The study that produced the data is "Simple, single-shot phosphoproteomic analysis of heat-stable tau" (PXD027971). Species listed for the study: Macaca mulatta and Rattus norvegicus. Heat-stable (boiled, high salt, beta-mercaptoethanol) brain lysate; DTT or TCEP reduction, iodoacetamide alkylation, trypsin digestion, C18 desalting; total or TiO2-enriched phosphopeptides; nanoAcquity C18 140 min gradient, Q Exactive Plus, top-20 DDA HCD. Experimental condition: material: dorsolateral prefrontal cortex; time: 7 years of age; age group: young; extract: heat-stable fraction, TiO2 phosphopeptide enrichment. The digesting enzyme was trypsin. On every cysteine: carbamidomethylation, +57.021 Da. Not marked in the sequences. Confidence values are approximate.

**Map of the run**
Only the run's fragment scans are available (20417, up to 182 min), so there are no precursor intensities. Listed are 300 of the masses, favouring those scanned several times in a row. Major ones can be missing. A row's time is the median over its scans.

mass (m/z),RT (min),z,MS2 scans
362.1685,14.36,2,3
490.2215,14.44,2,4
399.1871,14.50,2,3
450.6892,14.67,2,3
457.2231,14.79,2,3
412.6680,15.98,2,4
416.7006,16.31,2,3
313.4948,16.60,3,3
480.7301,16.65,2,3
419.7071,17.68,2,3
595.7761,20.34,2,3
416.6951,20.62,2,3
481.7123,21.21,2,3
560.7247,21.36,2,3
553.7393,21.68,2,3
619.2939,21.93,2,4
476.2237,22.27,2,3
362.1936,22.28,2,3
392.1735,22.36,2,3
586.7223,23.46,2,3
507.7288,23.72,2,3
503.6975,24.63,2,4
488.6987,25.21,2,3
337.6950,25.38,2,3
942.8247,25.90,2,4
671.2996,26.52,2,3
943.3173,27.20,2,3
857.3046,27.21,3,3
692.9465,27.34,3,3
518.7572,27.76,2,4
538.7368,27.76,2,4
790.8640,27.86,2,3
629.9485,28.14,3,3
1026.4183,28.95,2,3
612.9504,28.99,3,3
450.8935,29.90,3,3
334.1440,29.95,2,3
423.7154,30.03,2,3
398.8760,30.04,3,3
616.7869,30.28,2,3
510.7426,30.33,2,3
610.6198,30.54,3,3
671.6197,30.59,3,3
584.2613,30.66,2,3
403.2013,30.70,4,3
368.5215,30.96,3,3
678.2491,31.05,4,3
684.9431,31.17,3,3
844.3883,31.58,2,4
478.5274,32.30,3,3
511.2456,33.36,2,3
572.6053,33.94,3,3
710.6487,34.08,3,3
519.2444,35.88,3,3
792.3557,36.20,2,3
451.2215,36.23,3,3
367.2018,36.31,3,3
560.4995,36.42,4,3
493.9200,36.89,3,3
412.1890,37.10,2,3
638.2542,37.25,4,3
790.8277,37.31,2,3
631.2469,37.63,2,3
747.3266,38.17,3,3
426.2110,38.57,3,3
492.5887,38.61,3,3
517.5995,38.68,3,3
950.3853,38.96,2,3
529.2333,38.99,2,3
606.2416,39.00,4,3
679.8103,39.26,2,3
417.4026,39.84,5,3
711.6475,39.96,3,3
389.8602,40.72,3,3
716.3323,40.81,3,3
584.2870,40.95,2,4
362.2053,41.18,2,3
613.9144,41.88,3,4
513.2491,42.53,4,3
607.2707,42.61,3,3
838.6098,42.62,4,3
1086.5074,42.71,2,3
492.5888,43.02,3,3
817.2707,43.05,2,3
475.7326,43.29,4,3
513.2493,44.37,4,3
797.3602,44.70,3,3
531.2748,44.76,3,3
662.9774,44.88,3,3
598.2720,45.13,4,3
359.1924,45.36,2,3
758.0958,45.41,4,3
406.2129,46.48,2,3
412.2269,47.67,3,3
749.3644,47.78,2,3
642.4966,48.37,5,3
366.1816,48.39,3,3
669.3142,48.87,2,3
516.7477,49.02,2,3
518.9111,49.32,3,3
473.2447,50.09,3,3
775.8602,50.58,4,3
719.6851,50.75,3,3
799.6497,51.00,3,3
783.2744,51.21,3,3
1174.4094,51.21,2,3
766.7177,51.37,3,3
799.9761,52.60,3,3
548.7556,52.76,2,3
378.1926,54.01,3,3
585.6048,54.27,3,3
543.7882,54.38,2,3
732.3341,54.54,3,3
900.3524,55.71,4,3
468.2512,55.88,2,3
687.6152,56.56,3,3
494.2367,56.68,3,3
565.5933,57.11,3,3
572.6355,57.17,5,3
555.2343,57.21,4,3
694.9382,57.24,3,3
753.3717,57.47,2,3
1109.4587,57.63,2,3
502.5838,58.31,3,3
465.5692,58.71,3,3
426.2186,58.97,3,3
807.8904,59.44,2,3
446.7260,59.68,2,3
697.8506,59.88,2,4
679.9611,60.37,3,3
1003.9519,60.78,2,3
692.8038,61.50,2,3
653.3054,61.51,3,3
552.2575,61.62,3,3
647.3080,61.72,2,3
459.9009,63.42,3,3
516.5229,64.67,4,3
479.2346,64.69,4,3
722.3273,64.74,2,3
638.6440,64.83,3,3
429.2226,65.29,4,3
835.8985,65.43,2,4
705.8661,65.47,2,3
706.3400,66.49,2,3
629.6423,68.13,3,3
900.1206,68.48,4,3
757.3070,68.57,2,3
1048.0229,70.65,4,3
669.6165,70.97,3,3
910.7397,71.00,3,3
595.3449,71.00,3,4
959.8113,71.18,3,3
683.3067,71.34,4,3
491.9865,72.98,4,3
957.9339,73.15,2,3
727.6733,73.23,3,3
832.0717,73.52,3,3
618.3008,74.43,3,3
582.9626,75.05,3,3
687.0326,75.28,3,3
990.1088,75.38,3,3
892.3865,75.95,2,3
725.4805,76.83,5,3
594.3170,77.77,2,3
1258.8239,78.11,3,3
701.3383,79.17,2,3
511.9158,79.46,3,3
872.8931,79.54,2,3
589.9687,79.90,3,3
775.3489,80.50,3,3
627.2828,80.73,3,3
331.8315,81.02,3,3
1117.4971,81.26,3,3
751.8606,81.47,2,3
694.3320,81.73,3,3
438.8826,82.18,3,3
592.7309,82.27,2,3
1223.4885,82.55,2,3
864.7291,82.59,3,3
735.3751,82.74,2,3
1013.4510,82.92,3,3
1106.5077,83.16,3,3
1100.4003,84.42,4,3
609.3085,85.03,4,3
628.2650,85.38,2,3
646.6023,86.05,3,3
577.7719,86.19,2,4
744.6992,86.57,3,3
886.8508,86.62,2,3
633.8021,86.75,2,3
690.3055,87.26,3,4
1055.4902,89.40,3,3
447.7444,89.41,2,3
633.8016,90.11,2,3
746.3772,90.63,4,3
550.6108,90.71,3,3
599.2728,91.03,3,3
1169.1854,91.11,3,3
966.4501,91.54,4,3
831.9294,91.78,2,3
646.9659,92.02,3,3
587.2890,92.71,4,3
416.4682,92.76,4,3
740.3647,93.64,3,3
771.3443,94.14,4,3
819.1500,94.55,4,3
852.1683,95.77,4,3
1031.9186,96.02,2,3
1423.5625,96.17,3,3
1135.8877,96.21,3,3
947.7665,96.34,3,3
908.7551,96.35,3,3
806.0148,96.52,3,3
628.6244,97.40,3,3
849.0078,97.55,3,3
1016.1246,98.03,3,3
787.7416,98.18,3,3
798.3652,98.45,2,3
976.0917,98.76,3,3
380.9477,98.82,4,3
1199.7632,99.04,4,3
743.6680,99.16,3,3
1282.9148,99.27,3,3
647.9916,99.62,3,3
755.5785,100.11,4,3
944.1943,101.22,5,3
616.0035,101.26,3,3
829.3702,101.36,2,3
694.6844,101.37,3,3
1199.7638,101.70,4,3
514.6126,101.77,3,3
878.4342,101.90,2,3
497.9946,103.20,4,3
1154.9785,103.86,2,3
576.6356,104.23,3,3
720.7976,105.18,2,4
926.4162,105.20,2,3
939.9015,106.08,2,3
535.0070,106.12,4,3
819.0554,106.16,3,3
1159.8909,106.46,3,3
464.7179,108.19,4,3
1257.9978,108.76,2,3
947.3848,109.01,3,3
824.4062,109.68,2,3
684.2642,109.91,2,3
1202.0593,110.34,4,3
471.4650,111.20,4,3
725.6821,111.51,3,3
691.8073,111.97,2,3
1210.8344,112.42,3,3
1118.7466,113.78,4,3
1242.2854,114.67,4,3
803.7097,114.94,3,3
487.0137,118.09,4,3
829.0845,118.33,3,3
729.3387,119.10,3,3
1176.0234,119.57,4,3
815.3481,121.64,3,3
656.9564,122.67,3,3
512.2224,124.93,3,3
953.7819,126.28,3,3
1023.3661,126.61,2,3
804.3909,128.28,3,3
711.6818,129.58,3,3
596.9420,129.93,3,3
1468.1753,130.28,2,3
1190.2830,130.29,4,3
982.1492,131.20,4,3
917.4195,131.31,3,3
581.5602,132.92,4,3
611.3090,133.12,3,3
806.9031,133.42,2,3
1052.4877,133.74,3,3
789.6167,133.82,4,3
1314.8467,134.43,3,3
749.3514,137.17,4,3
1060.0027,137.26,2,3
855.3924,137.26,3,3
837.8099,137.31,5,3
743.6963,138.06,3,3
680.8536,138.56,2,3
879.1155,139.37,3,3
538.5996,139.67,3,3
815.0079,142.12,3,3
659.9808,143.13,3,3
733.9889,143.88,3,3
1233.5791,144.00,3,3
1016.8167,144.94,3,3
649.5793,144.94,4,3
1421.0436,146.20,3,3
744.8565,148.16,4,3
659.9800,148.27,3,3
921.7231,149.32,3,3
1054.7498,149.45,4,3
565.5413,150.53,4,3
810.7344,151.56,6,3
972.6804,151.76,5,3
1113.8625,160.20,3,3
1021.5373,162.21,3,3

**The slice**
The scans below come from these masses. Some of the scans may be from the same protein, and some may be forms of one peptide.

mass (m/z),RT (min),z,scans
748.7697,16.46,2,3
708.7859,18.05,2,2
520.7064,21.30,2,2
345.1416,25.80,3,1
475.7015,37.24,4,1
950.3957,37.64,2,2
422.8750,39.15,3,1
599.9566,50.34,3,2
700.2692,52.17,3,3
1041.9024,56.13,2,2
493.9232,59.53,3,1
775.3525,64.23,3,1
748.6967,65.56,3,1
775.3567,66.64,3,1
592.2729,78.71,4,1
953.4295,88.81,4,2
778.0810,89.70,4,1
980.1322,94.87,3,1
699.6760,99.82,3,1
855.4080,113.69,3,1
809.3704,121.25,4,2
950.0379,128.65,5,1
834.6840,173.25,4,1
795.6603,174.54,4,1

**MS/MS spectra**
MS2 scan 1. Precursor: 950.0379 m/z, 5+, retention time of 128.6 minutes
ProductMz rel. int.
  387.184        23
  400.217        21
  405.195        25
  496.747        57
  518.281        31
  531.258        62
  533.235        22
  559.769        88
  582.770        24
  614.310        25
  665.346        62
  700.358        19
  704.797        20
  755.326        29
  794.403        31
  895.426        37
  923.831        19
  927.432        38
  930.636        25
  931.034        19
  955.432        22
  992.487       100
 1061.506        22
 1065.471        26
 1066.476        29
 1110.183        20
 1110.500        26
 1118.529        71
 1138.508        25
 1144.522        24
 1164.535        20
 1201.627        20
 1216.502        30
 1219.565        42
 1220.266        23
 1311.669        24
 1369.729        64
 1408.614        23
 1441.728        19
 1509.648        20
What each peak is: -
What it could be: none found

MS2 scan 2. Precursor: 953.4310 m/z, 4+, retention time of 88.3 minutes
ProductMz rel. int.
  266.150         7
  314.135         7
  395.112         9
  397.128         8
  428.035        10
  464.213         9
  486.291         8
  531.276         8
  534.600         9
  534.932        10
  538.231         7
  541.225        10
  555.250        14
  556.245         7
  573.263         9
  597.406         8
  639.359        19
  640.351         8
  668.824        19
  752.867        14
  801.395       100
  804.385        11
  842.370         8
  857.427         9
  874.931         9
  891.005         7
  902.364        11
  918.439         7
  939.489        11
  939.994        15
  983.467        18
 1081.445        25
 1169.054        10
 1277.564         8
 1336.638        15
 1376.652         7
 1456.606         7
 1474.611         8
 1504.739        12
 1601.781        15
What each peak is:
  639.359 y6
  1336.638 y13
  668.824 y13++
  1504.739 y15 +PA
  752.867 y15++
  1601.781 y16 +P
  801.395 y16++
  534.600 y16+++
  874.931 y17++ +F
  918.439 y18++ +S
  1169.054 y23++
  573.263 b7
  1474.611 b16
  555.250 b7-H2O
  1376.652 b16-H3PO4
  1456.606 b16-H2O
  266.150 int. APP
  314.135 int. PES
  534.932 y16+++ 13C
What it could be: {"AGQGTSAPPEAS[Phospho]PTAAPESSTSFPPAPTSGMSHPQPAAR": "possible", "AGQGTSAPPEASPT[Phospho]AAPESSTSFPPAPTSGMSHPQPAAR": "unlikely"}
From: UV excision repair protein RAD23 (RAD23A, G7NLC4), if the peptide is right

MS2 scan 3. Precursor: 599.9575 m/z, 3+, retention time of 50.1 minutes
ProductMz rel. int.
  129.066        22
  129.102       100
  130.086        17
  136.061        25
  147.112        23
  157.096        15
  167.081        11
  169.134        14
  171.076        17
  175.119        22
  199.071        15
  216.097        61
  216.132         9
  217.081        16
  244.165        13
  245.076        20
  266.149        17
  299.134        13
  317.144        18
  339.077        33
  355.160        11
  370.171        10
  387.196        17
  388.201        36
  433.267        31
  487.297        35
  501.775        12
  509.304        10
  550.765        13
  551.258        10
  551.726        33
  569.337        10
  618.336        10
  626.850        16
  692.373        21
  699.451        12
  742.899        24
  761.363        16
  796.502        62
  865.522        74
What each peak is:
  147.112 y1 +K
  244.165 y2 +P
  487.297 y4 +SR
  699.451 y6 +VI
  796.502 y7 +P
  216.097 b2 +TN
  317.144 b3 +T
  129.102 y1-H2O
  130.086 y1-NH3
  865.522 y8-H2O
  433.267 y8-H2O++
  569.337 y11-H3PO4++
  626.850 y12-H3PO4++
  692.373 y13-H3PO4++
  742.899 y14-H3PO4++
  199.071 b2-NH3
  299.134 b3-H2O
  216.132 int. KS
What it could be: {"TNTMN[Deamidated]GS[Phospho]KSPVISRPK": "probable"}
From: Protein enabled homolog (ENAH, A0A5F8A383)

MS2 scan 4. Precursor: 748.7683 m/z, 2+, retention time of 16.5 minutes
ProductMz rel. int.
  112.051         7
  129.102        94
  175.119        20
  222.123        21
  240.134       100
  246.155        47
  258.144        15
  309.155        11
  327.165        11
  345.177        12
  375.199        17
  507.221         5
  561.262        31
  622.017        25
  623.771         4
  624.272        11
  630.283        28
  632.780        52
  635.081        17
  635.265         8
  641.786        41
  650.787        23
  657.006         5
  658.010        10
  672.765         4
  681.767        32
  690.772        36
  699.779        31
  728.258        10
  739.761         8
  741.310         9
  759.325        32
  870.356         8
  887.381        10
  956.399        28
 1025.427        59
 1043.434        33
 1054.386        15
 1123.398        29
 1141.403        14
What each peak is:
  175.119 y1 +R
  246.155 y2 +A
  375.199 y3 +E
  561.262 y5 +GE
  728.258 y6 +S[Phospho]
  258.144 b2 +EK
  345.177 b3 +S
  630.283 y6-H3PO4
  759.325 y7-H3PO4
  887.381 y8-H3PO4
  1054.386 y9-H3PO4
  240.134 b2-H2O
  327.165 b3-H2O
  699.779 precursor-H3PO4++
  739.761 precursor-H2O++
What it could be: {"EKSS[Phospho]QES[Phospho]GEEAR": "confident"}
From: Secretogranin-1 (CHGB, A0A5F8A667)

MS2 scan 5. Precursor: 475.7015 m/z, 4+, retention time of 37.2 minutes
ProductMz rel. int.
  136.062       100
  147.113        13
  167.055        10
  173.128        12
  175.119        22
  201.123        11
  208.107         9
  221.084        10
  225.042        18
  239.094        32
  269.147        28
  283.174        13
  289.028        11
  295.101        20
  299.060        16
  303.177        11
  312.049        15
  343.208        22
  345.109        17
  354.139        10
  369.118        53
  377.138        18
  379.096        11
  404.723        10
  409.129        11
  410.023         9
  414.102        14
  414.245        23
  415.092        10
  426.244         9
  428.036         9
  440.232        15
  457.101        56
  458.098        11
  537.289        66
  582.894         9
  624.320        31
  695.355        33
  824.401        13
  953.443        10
What each peak is:
  175.119 y1 +R
  303.177 y2 +Q
  440.232 y3 +H
  537.289 y4 +P
  269.147 y4++
  624.320 y5 +S
  695.355 y6 +A
  824.401 y7 +E
  953.443 y8 +E
  201.123 b2 +LS
  173.128 a2
  354.139 int. SEH
What it could be: {"LSEHSS[Phospho]PEEEASPHQR": "likely", "LSEHS[Phospho]SPEEEASPHQR": "unlikely"}
From: Protein phosphatase 1 regulatory subunit 1B (PPP1R1B, F7CTZ0)

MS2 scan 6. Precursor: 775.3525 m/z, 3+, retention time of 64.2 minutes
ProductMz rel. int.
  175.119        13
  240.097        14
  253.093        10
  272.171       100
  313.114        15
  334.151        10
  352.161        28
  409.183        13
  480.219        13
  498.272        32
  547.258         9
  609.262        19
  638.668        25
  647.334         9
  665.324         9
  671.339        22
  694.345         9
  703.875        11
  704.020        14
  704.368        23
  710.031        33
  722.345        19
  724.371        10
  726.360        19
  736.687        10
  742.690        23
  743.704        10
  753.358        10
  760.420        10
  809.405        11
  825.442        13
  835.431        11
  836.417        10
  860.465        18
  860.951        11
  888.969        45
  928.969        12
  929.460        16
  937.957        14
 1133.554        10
What each peak is:
  175.119 y1 +R
  272.171 y2 +P
  547.258 y10++
  352.161 b3 +VDH
  409.183 b4 +G
  480.219 b5 +A
  609.262 b6 +E
  722.345 b7 +I
  835.431 b8 +I
  498.272 y10-H3PO4++
  937.957 y18-H3PO4++
  334.151 b3-H2O
  1133.554 b11-H3PO4
  809.405 b16-H3PO4++
  742.690 precursor-H3PO4+++
  253.093 int. DH
What it could be: {"VDHGAEIITQS[Phospho]PGRSSVAS[Phospho]PR": "likely", "VDHGAEIITQS[Phospho]PGRS[Phospho]SVASPR": "unlikely", "VDHGAEIITQS[Phospho]PGRSS[Phospho]VASPR": "unlikely", "VDHGAEIIT[Phospho]QSPGRSSVAS[Phospho]PR": "unlikely"}
From: Microtubule-associated protein (EGK_04746, G7N8T0)

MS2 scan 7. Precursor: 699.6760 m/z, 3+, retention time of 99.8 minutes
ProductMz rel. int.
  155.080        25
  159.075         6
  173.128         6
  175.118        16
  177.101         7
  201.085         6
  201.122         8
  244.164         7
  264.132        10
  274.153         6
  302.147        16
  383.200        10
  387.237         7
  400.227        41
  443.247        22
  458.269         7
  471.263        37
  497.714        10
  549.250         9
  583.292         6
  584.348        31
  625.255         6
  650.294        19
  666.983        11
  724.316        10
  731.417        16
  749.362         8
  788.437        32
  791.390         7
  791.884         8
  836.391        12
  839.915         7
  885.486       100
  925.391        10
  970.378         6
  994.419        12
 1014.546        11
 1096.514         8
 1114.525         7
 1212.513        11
What each peak is:
  175.118 y1 +R
  400.227 y4 +PGA
  471.263 y5 +A
  584.348 y6 +L
  731.417 y7 +F
  788.437 y8 +G
  885.486 y9 +P
  443.247 y9++
  625.255 b5
  724.316 b6 +V
  925.391 b8 +SN
  1212.513 b11 +SAE
  383.200 y4-NH3
  994.419 b9-H2O
  497.714 b9-H2O++
  1114.525 b11-H3PO4
  155.080 int. PG
  159.075 int. SA
  201.085 int. AE
  302.147 int. PGF
What it could be: {"KTS[Phospho]LDVSNSAEPGFLAPGAR": "possible", "KT[Phospho]SLDVSNSAEPGFLAPGAR": "unlikely"}
From: Neuron navigator 1 (NAV1, A0A1D5QAQ3)

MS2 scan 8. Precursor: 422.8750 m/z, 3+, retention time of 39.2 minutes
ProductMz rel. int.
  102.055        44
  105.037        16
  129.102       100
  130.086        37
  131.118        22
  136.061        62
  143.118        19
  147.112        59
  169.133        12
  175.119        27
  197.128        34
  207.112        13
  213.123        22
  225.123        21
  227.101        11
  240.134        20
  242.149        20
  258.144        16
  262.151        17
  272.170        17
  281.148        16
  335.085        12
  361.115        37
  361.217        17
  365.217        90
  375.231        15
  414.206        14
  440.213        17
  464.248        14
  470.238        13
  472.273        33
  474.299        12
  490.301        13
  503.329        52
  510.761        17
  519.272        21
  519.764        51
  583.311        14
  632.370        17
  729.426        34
What each peak is:
  147.112 y1 +K
  503.329 y4 +SIR
  632.370 y5 +E
  729.426 y6 +P
  365.217 y6++
  242.149 b2 +LQ
  129.102 y1-H2O
  130.086 y1-NH3
  464.248 y8-H3PO4++
  225.123 b2-NH3
  440.213 b4-H3PO4
  102.055 imm. E
What it could be: {"LQS[Phospho]EPESIRK": "confident"}
From: Clathrin light chain (CLTA, A0A1D5RAM5)

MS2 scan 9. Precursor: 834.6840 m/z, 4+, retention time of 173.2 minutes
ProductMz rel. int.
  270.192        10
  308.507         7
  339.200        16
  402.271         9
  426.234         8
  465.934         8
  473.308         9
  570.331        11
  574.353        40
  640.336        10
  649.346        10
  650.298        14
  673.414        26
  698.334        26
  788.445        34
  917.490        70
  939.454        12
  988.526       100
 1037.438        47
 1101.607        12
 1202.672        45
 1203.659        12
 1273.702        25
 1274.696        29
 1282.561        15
What each peak is:
  402.271 y4
  473.308 y5 +A
  574.353 y6 +T
  673.414 y7 +V
  788.445 y8 +D
  917.490 y9 +E
  988.526 y10 +A
  1101.607 y11 +L
  1202.672 y12 +T
  1273.702 y13 +A
  270.192 b2 +RL
  650.298 b5 +S[Phospho]NV
  1282.561 b12
  698.334 b13++ +L
  1037.438 b10-H2O
  649.346 b13-H3PO4++
  339.200 int. PQL
  426.234 int. SPQL
  1274.696 y13 13C
What it could be: {"RLS[Phospho]NVSSSGSINLLESPQLATLAEDVTAALAK": "unlikely", "RLSNVSS[Phospho]SGSINLLESPQLATLAEDVTAALAK": "unlikely", "RLSNVSSS[Phospho]GSINLLESPQLATLAEDVTAALAK": "unlikely", "RLSNVS[Phospho]SSGSINLLESPQLATLAEDVTAALAK": "unlikely"}
From: Microtubule-associated protein (EGK_04746, G7N8T0), if the peptide is right

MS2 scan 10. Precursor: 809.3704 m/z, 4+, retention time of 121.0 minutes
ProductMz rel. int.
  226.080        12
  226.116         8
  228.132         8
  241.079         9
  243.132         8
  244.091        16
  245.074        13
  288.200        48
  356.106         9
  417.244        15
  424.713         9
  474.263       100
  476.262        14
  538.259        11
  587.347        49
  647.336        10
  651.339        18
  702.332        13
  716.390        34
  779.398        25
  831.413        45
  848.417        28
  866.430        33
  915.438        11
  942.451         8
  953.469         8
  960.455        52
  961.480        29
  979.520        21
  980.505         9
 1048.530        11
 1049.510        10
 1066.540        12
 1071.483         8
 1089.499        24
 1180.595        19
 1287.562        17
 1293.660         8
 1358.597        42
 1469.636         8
What each peak is:
  288.200 y2 +LR
  417.244 y3 +E
  474.263 y4 +G
  587.347 y5 +L
  716.390 y6 +E
  831.413 y7 +D
  960.455 y8 +E
  1089.499 y9 +E
  538.259 b5
  651.339 b6 +L
  779.398 b7 +Q
  866.430 b8 +S
  979.520 b9 +I
  1066.540 b10 +S
  1180.595 b11 +N
  1293.660 b12 +L
  647.336 b12++
  942.451 y8-H2O
  1071.483 y9-H2O
  1287.562 y11-H3PO4
  1358.597 y12-H3PO4
  848.417 b8-H2O
  424.713 b8-H2O++
  1048.530 b10-H2O
  1049.510 b10-NH3
  226.080 int. NE-H2O
  228.132 int. NL
  243.132 int. EL
  244.091 int. NE
  245.074 int. ED
What it could be: {"IAESHLQSISNLNENQAS[Phospho]EEEDELGELR": "confident"}
From: Protein phosphatase 1 regulatory subunit 1B (PPP1R1B, F7CTZ0)

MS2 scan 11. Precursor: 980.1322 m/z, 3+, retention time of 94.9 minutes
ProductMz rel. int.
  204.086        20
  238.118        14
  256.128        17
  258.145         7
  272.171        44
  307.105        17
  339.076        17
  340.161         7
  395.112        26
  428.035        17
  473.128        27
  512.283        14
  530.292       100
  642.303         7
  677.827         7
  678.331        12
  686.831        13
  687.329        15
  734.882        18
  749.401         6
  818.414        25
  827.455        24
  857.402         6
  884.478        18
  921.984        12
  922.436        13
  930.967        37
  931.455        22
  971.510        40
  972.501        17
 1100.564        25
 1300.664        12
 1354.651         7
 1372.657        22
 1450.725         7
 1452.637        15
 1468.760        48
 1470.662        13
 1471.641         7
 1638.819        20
What each peak is:
  530.292 y5
  827.455 y8 +PSL
  884.478 y9 +G
  971.510 y10 +S
  1100.564 y11 +E
  1300.664 y13 +SL
  1468.760 y15 +PA
  734.882 y15++
  340.161 b3 +TTH
  749.401 b8
  1470.662 b16
  258.145 y2-NH3
  512.283 y5-H2O
  1450.725 y15-H2O
  818.414 b9-H3PO4
  972.501 b11-H3PO4
  1372.657 b16-H3PO4
  1452.637 b16-H2O
  686.831 b16-H3PO4++
  238.118 int. SAP-H2O
  256.128 int. SAP
  687.329 b16-H3PO4++ 13C
What it could be: {"TTHPAGALS[Phospho]PGGGQSAPASLESGPSLPGTQK": "probable"}
From: Coiled-coil domain containing 9 (CCDC9, A0A5F7ZUE4)

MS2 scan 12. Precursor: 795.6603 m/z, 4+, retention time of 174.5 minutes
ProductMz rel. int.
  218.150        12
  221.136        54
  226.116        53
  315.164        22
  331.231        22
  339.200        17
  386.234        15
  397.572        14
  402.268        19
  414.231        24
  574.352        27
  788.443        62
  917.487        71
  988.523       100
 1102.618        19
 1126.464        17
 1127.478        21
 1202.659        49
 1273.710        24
What each peak is:
  218.150 y2 +AK
  331.231 y3 +L
  402.268 y4 +A
  574.352 y6 +TA
  788.443 y8 +DV
  917.487 y9 +E
  988.523 y10 +A
  1202.659 y12 +TL
  315.164 b3 +LSN
  414.231 b4 +V
  1126.464 b11
  386.234 a4
  226.116 int. PQ
  339.200 int. PQL
  1127.478 b11 13C
What it could be: {"LSNVSSSGS[Phospho]INLLESPQLATLAEDVTAALAK": "unlikely", "LSNVSSS[Phospho]GSINLLESPQLATLAEDVTAALAK": "unlikely", "LSNVSS[Phospho]SGSINLLESPQLATLAEDVTAALAK": "unlikely", "LSNVSSSGSINLLES[Phospho]PQLATLAEDVTAALAK": "unlikely"}
From: Microtubule-associated protein (EGK_04746, G7N8T0), if the peptide is right

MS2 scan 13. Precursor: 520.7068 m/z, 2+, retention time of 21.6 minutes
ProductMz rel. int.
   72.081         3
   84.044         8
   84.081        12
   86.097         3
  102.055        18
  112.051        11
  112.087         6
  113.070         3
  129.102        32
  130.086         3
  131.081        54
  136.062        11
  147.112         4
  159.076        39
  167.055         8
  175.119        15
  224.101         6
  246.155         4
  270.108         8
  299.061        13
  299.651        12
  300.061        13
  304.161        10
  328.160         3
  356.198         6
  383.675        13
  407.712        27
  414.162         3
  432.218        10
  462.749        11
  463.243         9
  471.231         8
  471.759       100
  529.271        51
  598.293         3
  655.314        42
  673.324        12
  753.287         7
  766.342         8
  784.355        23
What each peak is:
  175.119 y1 +R
  304.161 y2 +E
  432.218 y4 +GA
  529.271 y5 +P
  753.287 y7 +GS[Phospho]
  159.076 b2 +SA
  598.293 y6-H3PO4
  299.651 y6-H3PO4++
  655.314 y7-H3PO4
  328.160 y7-H3PO4++
  784.355 y8-H3PO4
  270.108 b3-H2O
  414.162 b5-H3PO4
  131.081 a2
  84.044 imm. E-H2O
  102.055 imm. E
  112.087 imm. R-NH3
What it could be: {"SAEGS[Phospho]PGAER": "confident"}
From: A-kinase anchor protein 5 (AKAP5, H9EXM2)

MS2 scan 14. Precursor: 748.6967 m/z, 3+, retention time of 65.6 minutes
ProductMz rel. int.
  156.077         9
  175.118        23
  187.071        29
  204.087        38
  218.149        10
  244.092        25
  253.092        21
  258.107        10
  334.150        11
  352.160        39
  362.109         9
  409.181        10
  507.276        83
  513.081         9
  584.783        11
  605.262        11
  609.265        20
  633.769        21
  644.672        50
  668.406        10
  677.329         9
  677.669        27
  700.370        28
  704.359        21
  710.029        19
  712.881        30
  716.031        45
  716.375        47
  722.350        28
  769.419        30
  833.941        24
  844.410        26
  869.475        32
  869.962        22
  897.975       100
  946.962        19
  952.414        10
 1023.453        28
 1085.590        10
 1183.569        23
What each peak is:
  175.118 y1 +R
  507.276 y10++
  946.962 y18++
  677.329 y19+++ +H
  352.160 b3 +VDH
  409.181 b4 +G
  609.265 b6 +AE
  722.350 b7 +I
  712.881 y14-H3PO4++
  769.419 y15-H3PO4++
  833.941 y16-H3PO4++
  869.475 y17-H3PO4++
  897.975 y18-H3PO4++
  334.150 b3-H2O
  716.031 precursor-H3PO4+++
  253.092 int. DH
  258.107 int. GAE
What it could be: {"VDHGAEIITQS[Phospho]PGRSSVASPR": "likely", "VDHGAEIIT[Phospho]QSPGRSSVASPR": "unlikely"}
From: Microtubule-associated protein (EGK_04746, G7N8T0)

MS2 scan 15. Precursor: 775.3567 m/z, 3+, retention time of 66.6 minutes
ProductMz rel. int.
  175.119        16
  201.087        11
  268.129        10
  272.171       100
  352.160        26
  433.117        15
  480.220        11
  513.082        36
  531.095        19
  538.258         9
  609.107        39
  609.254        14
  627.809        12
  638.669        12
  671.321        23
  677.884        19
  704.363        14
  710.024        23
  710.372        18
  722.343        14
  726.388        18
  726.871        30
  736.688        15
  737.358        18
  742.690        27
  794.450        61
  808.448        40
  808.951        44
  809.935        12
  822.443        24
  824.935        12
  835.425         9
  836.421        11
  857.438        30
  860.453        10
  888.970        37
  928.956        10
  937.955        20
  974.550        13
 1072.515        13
What each peak is:
  175.119 y1 +R
  272.171 y2 +P
  352.160 b3 +VDH
  480.220 b5 +GA
  609.254 b6 +E
  722.343 b7 +I
  835.425 b8 +I
  538.258 y10-H3PO4++
  937.955 y18-H3PO4++
  742.690 precursor-H3PO4+++
What it could be: {"VDHGAEIITQSPGRS[Phospho]SVAS[Phospho]PR": "unlikely", "VDHGAEIITQSPGRSS[Phospho]VAS[Phospho]PR": "unlikely", "VDHGAEIITQS[Phospho]PGRSSVAS[Phospho]PR": "unlikely"}
From: Microtubule-associated protein (EGK_04746, G7N8T0), if the peptide is right

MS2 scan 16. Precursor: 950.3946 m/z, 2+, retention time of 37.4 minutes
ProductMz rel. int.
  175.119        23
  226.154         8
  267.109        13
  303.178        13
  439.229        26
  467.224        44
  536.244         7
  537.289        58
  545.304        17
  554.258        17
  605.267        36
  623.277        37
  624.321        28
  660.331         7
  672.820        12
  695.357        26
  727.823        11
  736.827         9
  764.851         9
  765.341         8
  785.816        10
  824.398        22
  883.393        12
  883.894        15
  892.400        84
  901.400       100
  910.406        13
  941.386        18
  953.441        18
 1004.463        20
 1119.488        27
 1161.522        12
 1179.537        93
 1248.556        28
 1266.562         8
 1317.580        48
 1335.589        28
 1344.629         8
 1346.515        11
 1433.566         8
What each peak is:
  175.119 y1 +R
  303.178 y2 +Q
  537.289 y4 +PH
  624.321 y5 +S
  695.357 y6 +A
  824.398 y7 +E
  953.441 y8 +E
  1179.537 y10 +PE
  1433.566 y12 +SS[Phospho]
  785.816 y13++ +H
  467.224 b4
  554.258 b5 +S
  1161.522 y10-H2O
  1248.556 y11-H3PO4
  1335.589 y12-H3PO4
  736.827 y13-H3PO4++
  536.244 b5-H2O
  623.277 b6-H3PO4
  439.229 a4
  901.400 precursor-H3PO4++
  941.386 precursor-H2O++
  267.109 int. EH
What it could be: {"LSEHSS[Phospho]PEEEASPHQR": "confident"}
From: Protein phosphatase 1 regulatory subunit 1B (PPP1R1B, F7CTZ0)

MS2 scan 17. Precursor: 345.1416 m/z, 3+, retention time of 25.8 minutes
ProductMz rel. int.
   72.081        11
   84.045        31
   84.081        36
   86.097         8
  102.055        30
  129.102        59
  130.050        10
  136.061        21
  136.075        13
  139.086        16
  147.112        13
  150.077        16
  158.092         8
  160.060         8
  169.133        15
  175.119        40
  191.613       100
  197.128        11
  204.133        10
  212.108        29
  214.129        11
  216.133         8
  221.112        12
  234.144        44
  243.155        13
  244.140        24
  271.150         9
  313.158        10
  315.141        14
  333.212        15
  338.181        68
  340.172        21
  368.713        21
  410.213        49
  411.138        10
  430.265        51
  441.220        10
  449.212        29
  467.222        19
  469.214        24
What each peak is:
  175.119 y1 +R
  338.181 y2 +Y
  467.222 y3 +E
  214.129 b2 +GR
  271.150 b3 +G
  158.092 y1-NH3
  449.212 y3-H2O
  340.172 b4-H3PO4
  469.214 b5-H3PO4
  243.155 a3
  84.045 imm. E-H2O
  102.055 imm. E
  136.075 imm. Y
What it could be: {"GRGS[Phospho]EEYR": "confident"}
From: Secretogranin-1 (CHGB, A0A5F8A667)

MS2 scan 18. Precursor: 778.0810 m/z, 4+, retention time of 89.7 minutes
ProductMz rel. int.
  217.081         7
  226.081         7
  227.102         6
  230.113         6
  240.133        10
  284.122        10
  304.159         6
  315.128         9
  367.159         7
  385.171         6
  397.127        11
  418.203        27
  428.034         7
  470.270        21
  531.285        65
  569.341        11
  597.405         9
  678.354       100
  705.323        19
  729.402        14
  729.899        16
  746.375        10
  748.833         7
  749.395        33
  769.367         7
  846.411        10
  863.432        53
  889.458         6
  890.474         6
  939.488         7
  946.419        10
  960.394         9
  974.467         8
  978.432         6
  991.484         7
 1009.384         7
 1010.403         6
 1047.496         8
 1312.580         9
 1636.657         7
What each peak is:
  304.159 y2 +ER
  418.203 y3 +N
  531.285 y4 +L
  678.354 y5 +F
  749.395 y6 +A
  863.432 y7 +N
  991.484 y8 +Q
  315.128 b3 +GEQ
  1009.384 b18++
  846.411 y7-NH3
  974.467 y8-NH3
  1636.657 b15-H3PO4
  960.394 b18-H3PO4++
  227.102 int. EP
  230.113 int. TQ
  284.122 int. EPG
  385.171 int. PGET
What it could be: {"GEQGEDGS[Phospho]EEKHLEEPGETQNAFLNER": "probable"}
From: Secretogranin-1 (CHGB, A0A5F8A667)

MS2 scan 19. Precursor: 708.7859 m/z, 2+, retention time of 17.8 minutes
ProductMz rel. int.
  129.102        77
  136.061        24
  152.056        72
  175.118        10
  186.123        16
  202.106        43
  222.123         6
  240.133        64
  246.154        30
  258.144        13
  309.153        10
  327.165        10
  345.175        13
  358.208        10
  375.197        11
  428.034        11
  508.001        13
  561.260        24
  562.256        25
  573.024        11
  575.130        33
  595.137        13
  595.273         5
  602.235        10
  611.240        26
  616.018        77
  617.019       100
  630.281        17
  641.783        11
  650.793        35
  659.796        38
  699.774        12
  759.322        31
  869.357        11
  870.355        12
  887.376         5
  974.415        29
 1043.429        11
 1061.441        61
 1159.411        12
Against scan 4, the neutral mass is about 79.96 Da lighter. Recurring here: that scan's b2, b3, y1, y2, y3 and y5.
What each peak is:
  175.118 y1 +R
  246.154 y2 +A
  375.197 y3 +E
  561.260 y5 +GE
  1159.411 y10
  258.144 b2 +EK
  345.175 b3 +S
  630.281 y6-H3PO4
  759.322 y7-H3PO4
  887.376 y8-H3PO4
  974.415 y9-H3PO4
  1061.441 y10-H3PO4
  595.273 y11-H3PO4++
  240.133 b2-H2O
  327.165 b3-H2O
  659.796 precursor-H3PO4++
  699.774 precursor-H2O++
What it could be: {"EKSSQES[Phospho]GEEAR": "confident"}
From: Secretogranin-1 (CHGB, A0A5F8A667)

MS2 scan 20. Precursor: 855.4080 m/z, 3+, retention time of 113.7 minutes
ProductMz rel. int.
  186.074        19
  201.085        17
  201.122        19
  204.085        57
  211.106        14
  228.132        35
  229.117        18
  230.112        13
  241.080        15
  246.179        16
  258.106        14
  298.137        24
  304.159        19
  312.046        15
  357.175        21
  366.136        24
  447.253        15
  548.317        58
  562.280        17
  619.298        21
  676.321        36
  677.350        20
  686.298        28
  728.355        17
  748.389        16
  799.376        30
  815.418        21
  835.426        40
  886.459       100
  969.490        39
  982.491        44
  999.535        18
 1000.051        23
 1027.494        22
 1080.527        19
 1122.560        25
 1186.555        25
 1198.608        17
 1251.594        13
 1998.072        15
What each peak is:
  447.253 y4
  562.280 y5 +D
  676.321 y6 +N
  886.459 y8 +PL
  228.132 b2 +VQ
  357.175 b3 +E
  686.298 b6 +EAE
  799.376 b7 +I
  1027.494 b9 +LD
  969.490 y9-H3PO4
  1198.608 y11-H3PO4
  211.106 b2-NH3
  1122.560 b10-H2O
  1251.594 b11-NH3
  201.085 int. EA
  201.122 int. LD-CO
  229.117 int. LD
  230.112 int. QT
  258.106 int. QE
What it could be: {"VQEEAEILDIQTQT[Phospho]PLNDQATK": "confident"}
From: A-kinase anchor protein 5 (AKAP5, H9EXM2)

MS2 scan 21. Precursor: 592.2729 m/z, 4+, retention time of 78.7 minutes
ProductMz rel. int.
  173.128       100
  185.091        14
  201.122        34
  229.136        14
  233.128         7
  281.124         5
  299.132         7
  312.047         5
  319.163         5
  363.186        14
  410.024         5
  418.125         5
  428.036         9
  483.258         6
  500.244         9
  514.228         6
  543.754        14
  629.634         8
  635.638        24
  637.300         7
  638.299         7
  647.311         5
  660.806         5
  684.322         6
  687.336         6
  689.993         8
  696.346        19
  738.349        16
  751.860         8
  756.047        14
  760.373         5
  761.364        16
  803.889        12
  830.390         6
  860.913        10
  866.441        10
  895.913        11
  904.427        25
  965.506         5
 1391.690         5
What each peak is:
  363.186 y3 +SEK
  500.244 y4 +H
  637.300 y5 +H
  738.349 y6 +T
  866.441 y7 +K
  965.506 y8 +V
  483.258 y8++
  201.122 b2 +SL
  1391.690 y12-H3PO4
  696.346 y12-H3PO4++
  760.373 y13-H3PO4++
  803.889 y14-H3PO4++
  860.913 y15-H3PO4++
  904.427 y16-H3PO4++
  173.128 a2
  185.091 int. PS
  281.124 int. PSN-H2O
  299.132 int. PSN
What it could be: {"SLYPSNSQVS[Phospho]EEVKTHHSEK": "confident"}
From: Secretogranin-1 (CHGB, A0A5F8A667)

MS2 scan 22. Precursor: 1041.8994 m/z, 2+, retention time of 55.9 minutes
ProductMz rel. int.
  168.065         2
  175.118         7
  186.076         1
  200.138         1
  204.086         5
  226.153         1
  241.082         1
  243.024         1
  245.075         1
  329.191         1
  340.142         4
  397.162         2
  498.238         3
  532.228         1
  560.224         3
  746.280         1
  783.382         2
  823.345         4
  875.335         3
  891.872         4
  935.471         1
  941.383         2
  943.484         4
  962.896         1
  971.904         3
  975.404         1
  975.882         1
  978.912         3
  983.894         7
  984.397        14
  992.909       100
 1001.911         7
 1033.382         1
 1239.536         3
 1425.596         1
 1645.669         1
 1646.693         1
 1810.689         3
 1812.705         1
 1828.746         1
What each peak is:
  175.118 y1 +R
  498.238 y4 +GHE
  783.382 y6 +ER
  340.142 b3 +MAH
  397.162 b4 +G
  560.224 b5 +Y
  746.280 b7 +GE
  875.335 b8 +E
  1239.536 y10-H3PO4
  1425.596 y12-H3PO4
  1645.669 y14-H3PO4
  823.345 y14-H3PO4++
  891.872 y15-H3PO4++
  1810.689 b16-H3PO4
  532.228 a5
  992.909 precursor-H3PO4++
  1033.382 precursor-NH3++
What it could be: {"MAHGYGEES[Phospho]EEERGHER": "confident"}
From: Secretogranin-1 (CHGB, A0A5F8A667)

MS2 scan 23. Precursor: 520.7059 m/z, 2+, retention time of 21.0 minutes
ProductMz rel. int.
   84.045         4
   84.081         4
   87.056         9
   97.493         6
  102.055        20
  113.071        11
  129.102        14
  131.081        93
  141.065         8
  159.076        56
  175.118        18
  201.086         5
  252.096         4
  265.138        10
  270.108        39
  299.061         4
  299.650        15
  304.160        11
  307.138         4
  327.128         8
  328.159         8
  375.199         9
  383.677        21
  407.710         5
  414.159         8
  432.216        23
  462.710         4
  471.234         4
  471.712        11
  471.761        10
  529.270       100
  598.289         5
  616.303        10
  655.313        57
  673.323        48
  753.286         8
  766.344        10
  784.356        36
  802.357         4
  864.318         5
Same precursor as scan 13. Shared peaks include scan 13's b2, y1, y2, y4, y5 and y7.
What each peak is:
  175.118 y1 +R
  304.160 y2 +E
  375.199 y3 +A
  432.216 y4 +G
  529.270 y5 +P
  265.138 y5++
  753.286 y7 +GS[Phospho]
  159.076 b2 +SA
  598.289 y6-H3PO4
  299.650 y6-H3PO4++
  655.313 y7-H3PO4
  328.159 y7-H3PO4++
  784.356 y8-H3PO4
  864.318 y8-H2O
  141.065 b2-H2O
  270.108 b3-H2O
  327.128 b4-H2O
  414.159 b5-H3PO4
  131.081 a2
  471.712 precursor-H3PO4++
  201.086 int. AE
  84.045 imm. E-H2O
  102.055 imm. E
What it could be: {"SAEGS[Phospho]PGAER": "confident"}
From: A-kinase anchor protein 5 (AKAP5, H9EXM2)

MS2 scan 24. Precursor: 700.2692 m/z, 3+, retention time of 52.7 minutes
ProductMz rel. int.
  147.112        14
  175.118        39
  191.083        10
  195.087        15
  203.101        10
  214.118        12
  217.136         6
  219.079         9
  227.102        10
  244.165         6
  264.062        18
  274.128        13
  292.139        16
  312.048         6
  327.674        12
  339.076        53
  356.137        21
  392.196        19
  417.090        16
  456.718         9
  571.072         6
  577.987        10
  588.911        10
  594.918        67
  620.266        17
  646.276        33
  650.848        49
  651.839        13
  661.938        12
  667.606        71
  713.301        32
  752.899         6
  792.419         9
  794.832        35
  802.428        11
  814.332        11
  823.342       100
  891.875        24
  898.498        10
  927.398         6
What each peak is:
  175.118 y1 +R
  327.674 y5++
  392.196 y6++ +E
  456.718 y7++ +E
  219.079 b2 +M[Oxidation]A
  356.137 b3 +H
  620.266 y10-H3PO4++
  713.301 y12-H3PO4++
  794.832 y13-H3PO4++
  823.342 y14-H3PO4++
  891.875 y15-H3PO4++
  927.398 y16-H3PO4++
  292.139 b3-CH4SO
  191.083 a2
  667.606 precursor-H3PO4+++
  195.087 int. HG
What it could be: {"M[Oxidation]AHGYGEES[Phospho]EEERGHER": "confident"}
From: Secretogranin-1 (CHGB, A0A5F8A667)

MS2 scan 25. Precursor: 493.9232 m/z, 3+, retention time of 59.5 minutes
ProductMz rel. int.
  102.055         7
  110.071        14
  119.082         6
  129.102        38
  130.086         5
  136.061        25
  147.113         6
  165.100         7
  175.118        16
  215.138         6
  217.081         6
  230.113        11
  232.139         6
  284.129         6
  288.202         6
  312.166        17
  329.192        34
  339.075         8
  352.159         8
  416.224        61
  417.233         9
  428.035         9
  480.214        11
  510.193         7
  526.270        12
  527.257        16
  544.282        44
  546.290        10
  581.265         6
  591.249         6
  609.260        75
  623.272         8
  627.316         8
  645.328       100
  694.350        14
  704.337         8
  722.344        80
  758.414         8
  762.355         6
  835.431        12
What each peak is:
  175.118 y1 +R
  232.139 y2 +G
  329.192 y3 +P
  165.100 y3++
  416.224 y4 +S
  544.282 y5 +Q
  645.328 y6 +T
  758.414 y7 +I
  352.159 b3 +VDH
  480.214 b5 +GA
  609.260 b6 +E
  722.344 b7 +I
  835.431 b8 +I
  312.166 y3-NH3
  526.270 y5-H2O
  527.257 y5-NH3
  627.316 y6-H2O
  591.249 b6-H2O
  704.337 b7-H2O
  581.265 a6
  694.350 a7
  215.138 int. IT
  230.113 int. TQ
  102.055 imm. E
  110.071 imm. H
What it could be: {"VDHGAEIITQSPGR": "confident"}
From: Microtubule-associated protein (EGK_04746, G7N8T0)

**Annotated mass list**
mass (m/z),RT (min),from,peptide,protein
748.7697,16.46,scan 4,EKSS[Phospho]QES[Phospho]GEEAR,CHGB
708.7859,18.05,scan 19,EKSSQES[Phospho]GEEAR,CHGB
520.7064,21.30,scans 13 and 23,SAEGS[Phospho]PGAER,AKAP5
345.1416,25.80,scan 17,GRGS[Phospho]EEYR,CHGB
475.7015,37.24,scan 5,LSEHSS[Phospho]PEEEASPHQR (site uncertain),PPP1R1B
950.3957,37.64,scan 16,LSEHSS[Phospho]PEEEASPHQR,PPP1R1B
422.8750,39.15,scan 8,LQS[Phospho]EPESIRK,CLTA
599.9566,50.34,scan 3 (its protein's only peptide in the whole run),TNTMN[Deamidated]GS[Phospho]KSPVISRPK,ENAH (rests on one peptide)
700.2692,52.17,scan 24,M[Oxidation]AHGYGEES[Phospho]EEERGHER,CHGB
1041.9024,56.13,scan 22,MAHGYGEES[Phospho]EEERGHER,CHGB
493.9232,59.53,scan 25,VDHGAEIITQSPGR,Microtubule-associated protein (G7N8T0)
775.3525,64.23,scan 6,VDHGAEIITQS[Phospho]PGRSSVAS[Phospho]PR (site uncertain),Microtubule-associated protein (G7N8T0)
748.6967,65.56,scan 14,VDHGAEIITQS[Phospho]PGRSSVASPR (site uncertain),Microtubule-associated protein (G7N8T0)
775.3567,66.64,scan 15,VDHGAEIITQSPGRS[Phospho]SVAS[Phospho]PR (only a guess),"Microtubule-associated protein (G7N8T0), if the peptide is right"
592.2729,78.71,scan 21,SLYPSNSQVS[Phospho]EEVKTHHSEK,CHGB
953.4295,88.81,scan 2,AGQGTSAPPEAS[Phospho]PTAAPESSTSFPPAPTSGMSHPQPAAR (uncertain),"RAD23A, if the peptide is right"
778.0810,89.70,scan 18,GEQGEDGS[Phospho]EEKHLEEPGETQNAFLNER,CHGB
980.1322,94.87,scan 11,TTHPAGALS[Phospho]PGGGQSAPASLESGPSLPGTQK,CCDC9
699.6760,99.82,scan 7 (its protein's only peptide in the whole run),KTS[Phospho]LDVSNSAEPGFLAPGAR (site uncertain),NAV1 (rests on one peptide)
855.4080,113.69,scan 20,VQEEAEILDIQTQT[Phospho]PLNDQATK,AKAP5
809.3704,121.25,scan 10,IAESHLQSISNLNENQAS[Phospho]EEEDELGELR,PPP1R1B
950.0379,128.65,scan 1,unknown,-
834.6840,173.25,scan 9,RLS[Phospho]NVSSSGSINLLESPQLATLAEDVTAALAK (only a guess),"Microtubule-associated protein (G7N8T0), if the peptide is right"
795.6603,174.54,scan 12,LSNVSSSGS[Phospho]INLLESPQLATLAEDVTAALAK (only a guess),"Microtubule-associated protein (G7N8T0), if the peptide is right"

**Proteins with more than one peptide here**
- Scans 4, 17, 18, 19, 21, 22 and 24: 5 peptides of Secretogranin-1 (CHGB, A0A5F8A667). These scans cover residues 193-212, 229-255, 286-297, 417-424 and 450-466 of its 730 residues.
- Scans 5, 10 and 16: 2 peptides of Protein phosphatase 1 regulatory subunit 1B (PPP1R1B, F7CTZ0). These scans cover residues 41-56 and 85-112 of its 225 residues.
- Scans 6, 14 and 25: 2 peptides of Microtubule-associated protein (EGK_04746, G7N8T0). These scans cover residues 1772-1792 of its 1827 residues. Scans 9, 12 and 15 may belong here too.
- Scans 13, 20 and 23: 2 peptides of A-kinase anchor protein 5 (AKAP5, H9EXM2). These scans cover residues 18-27 and 154-175 of its 427 residues.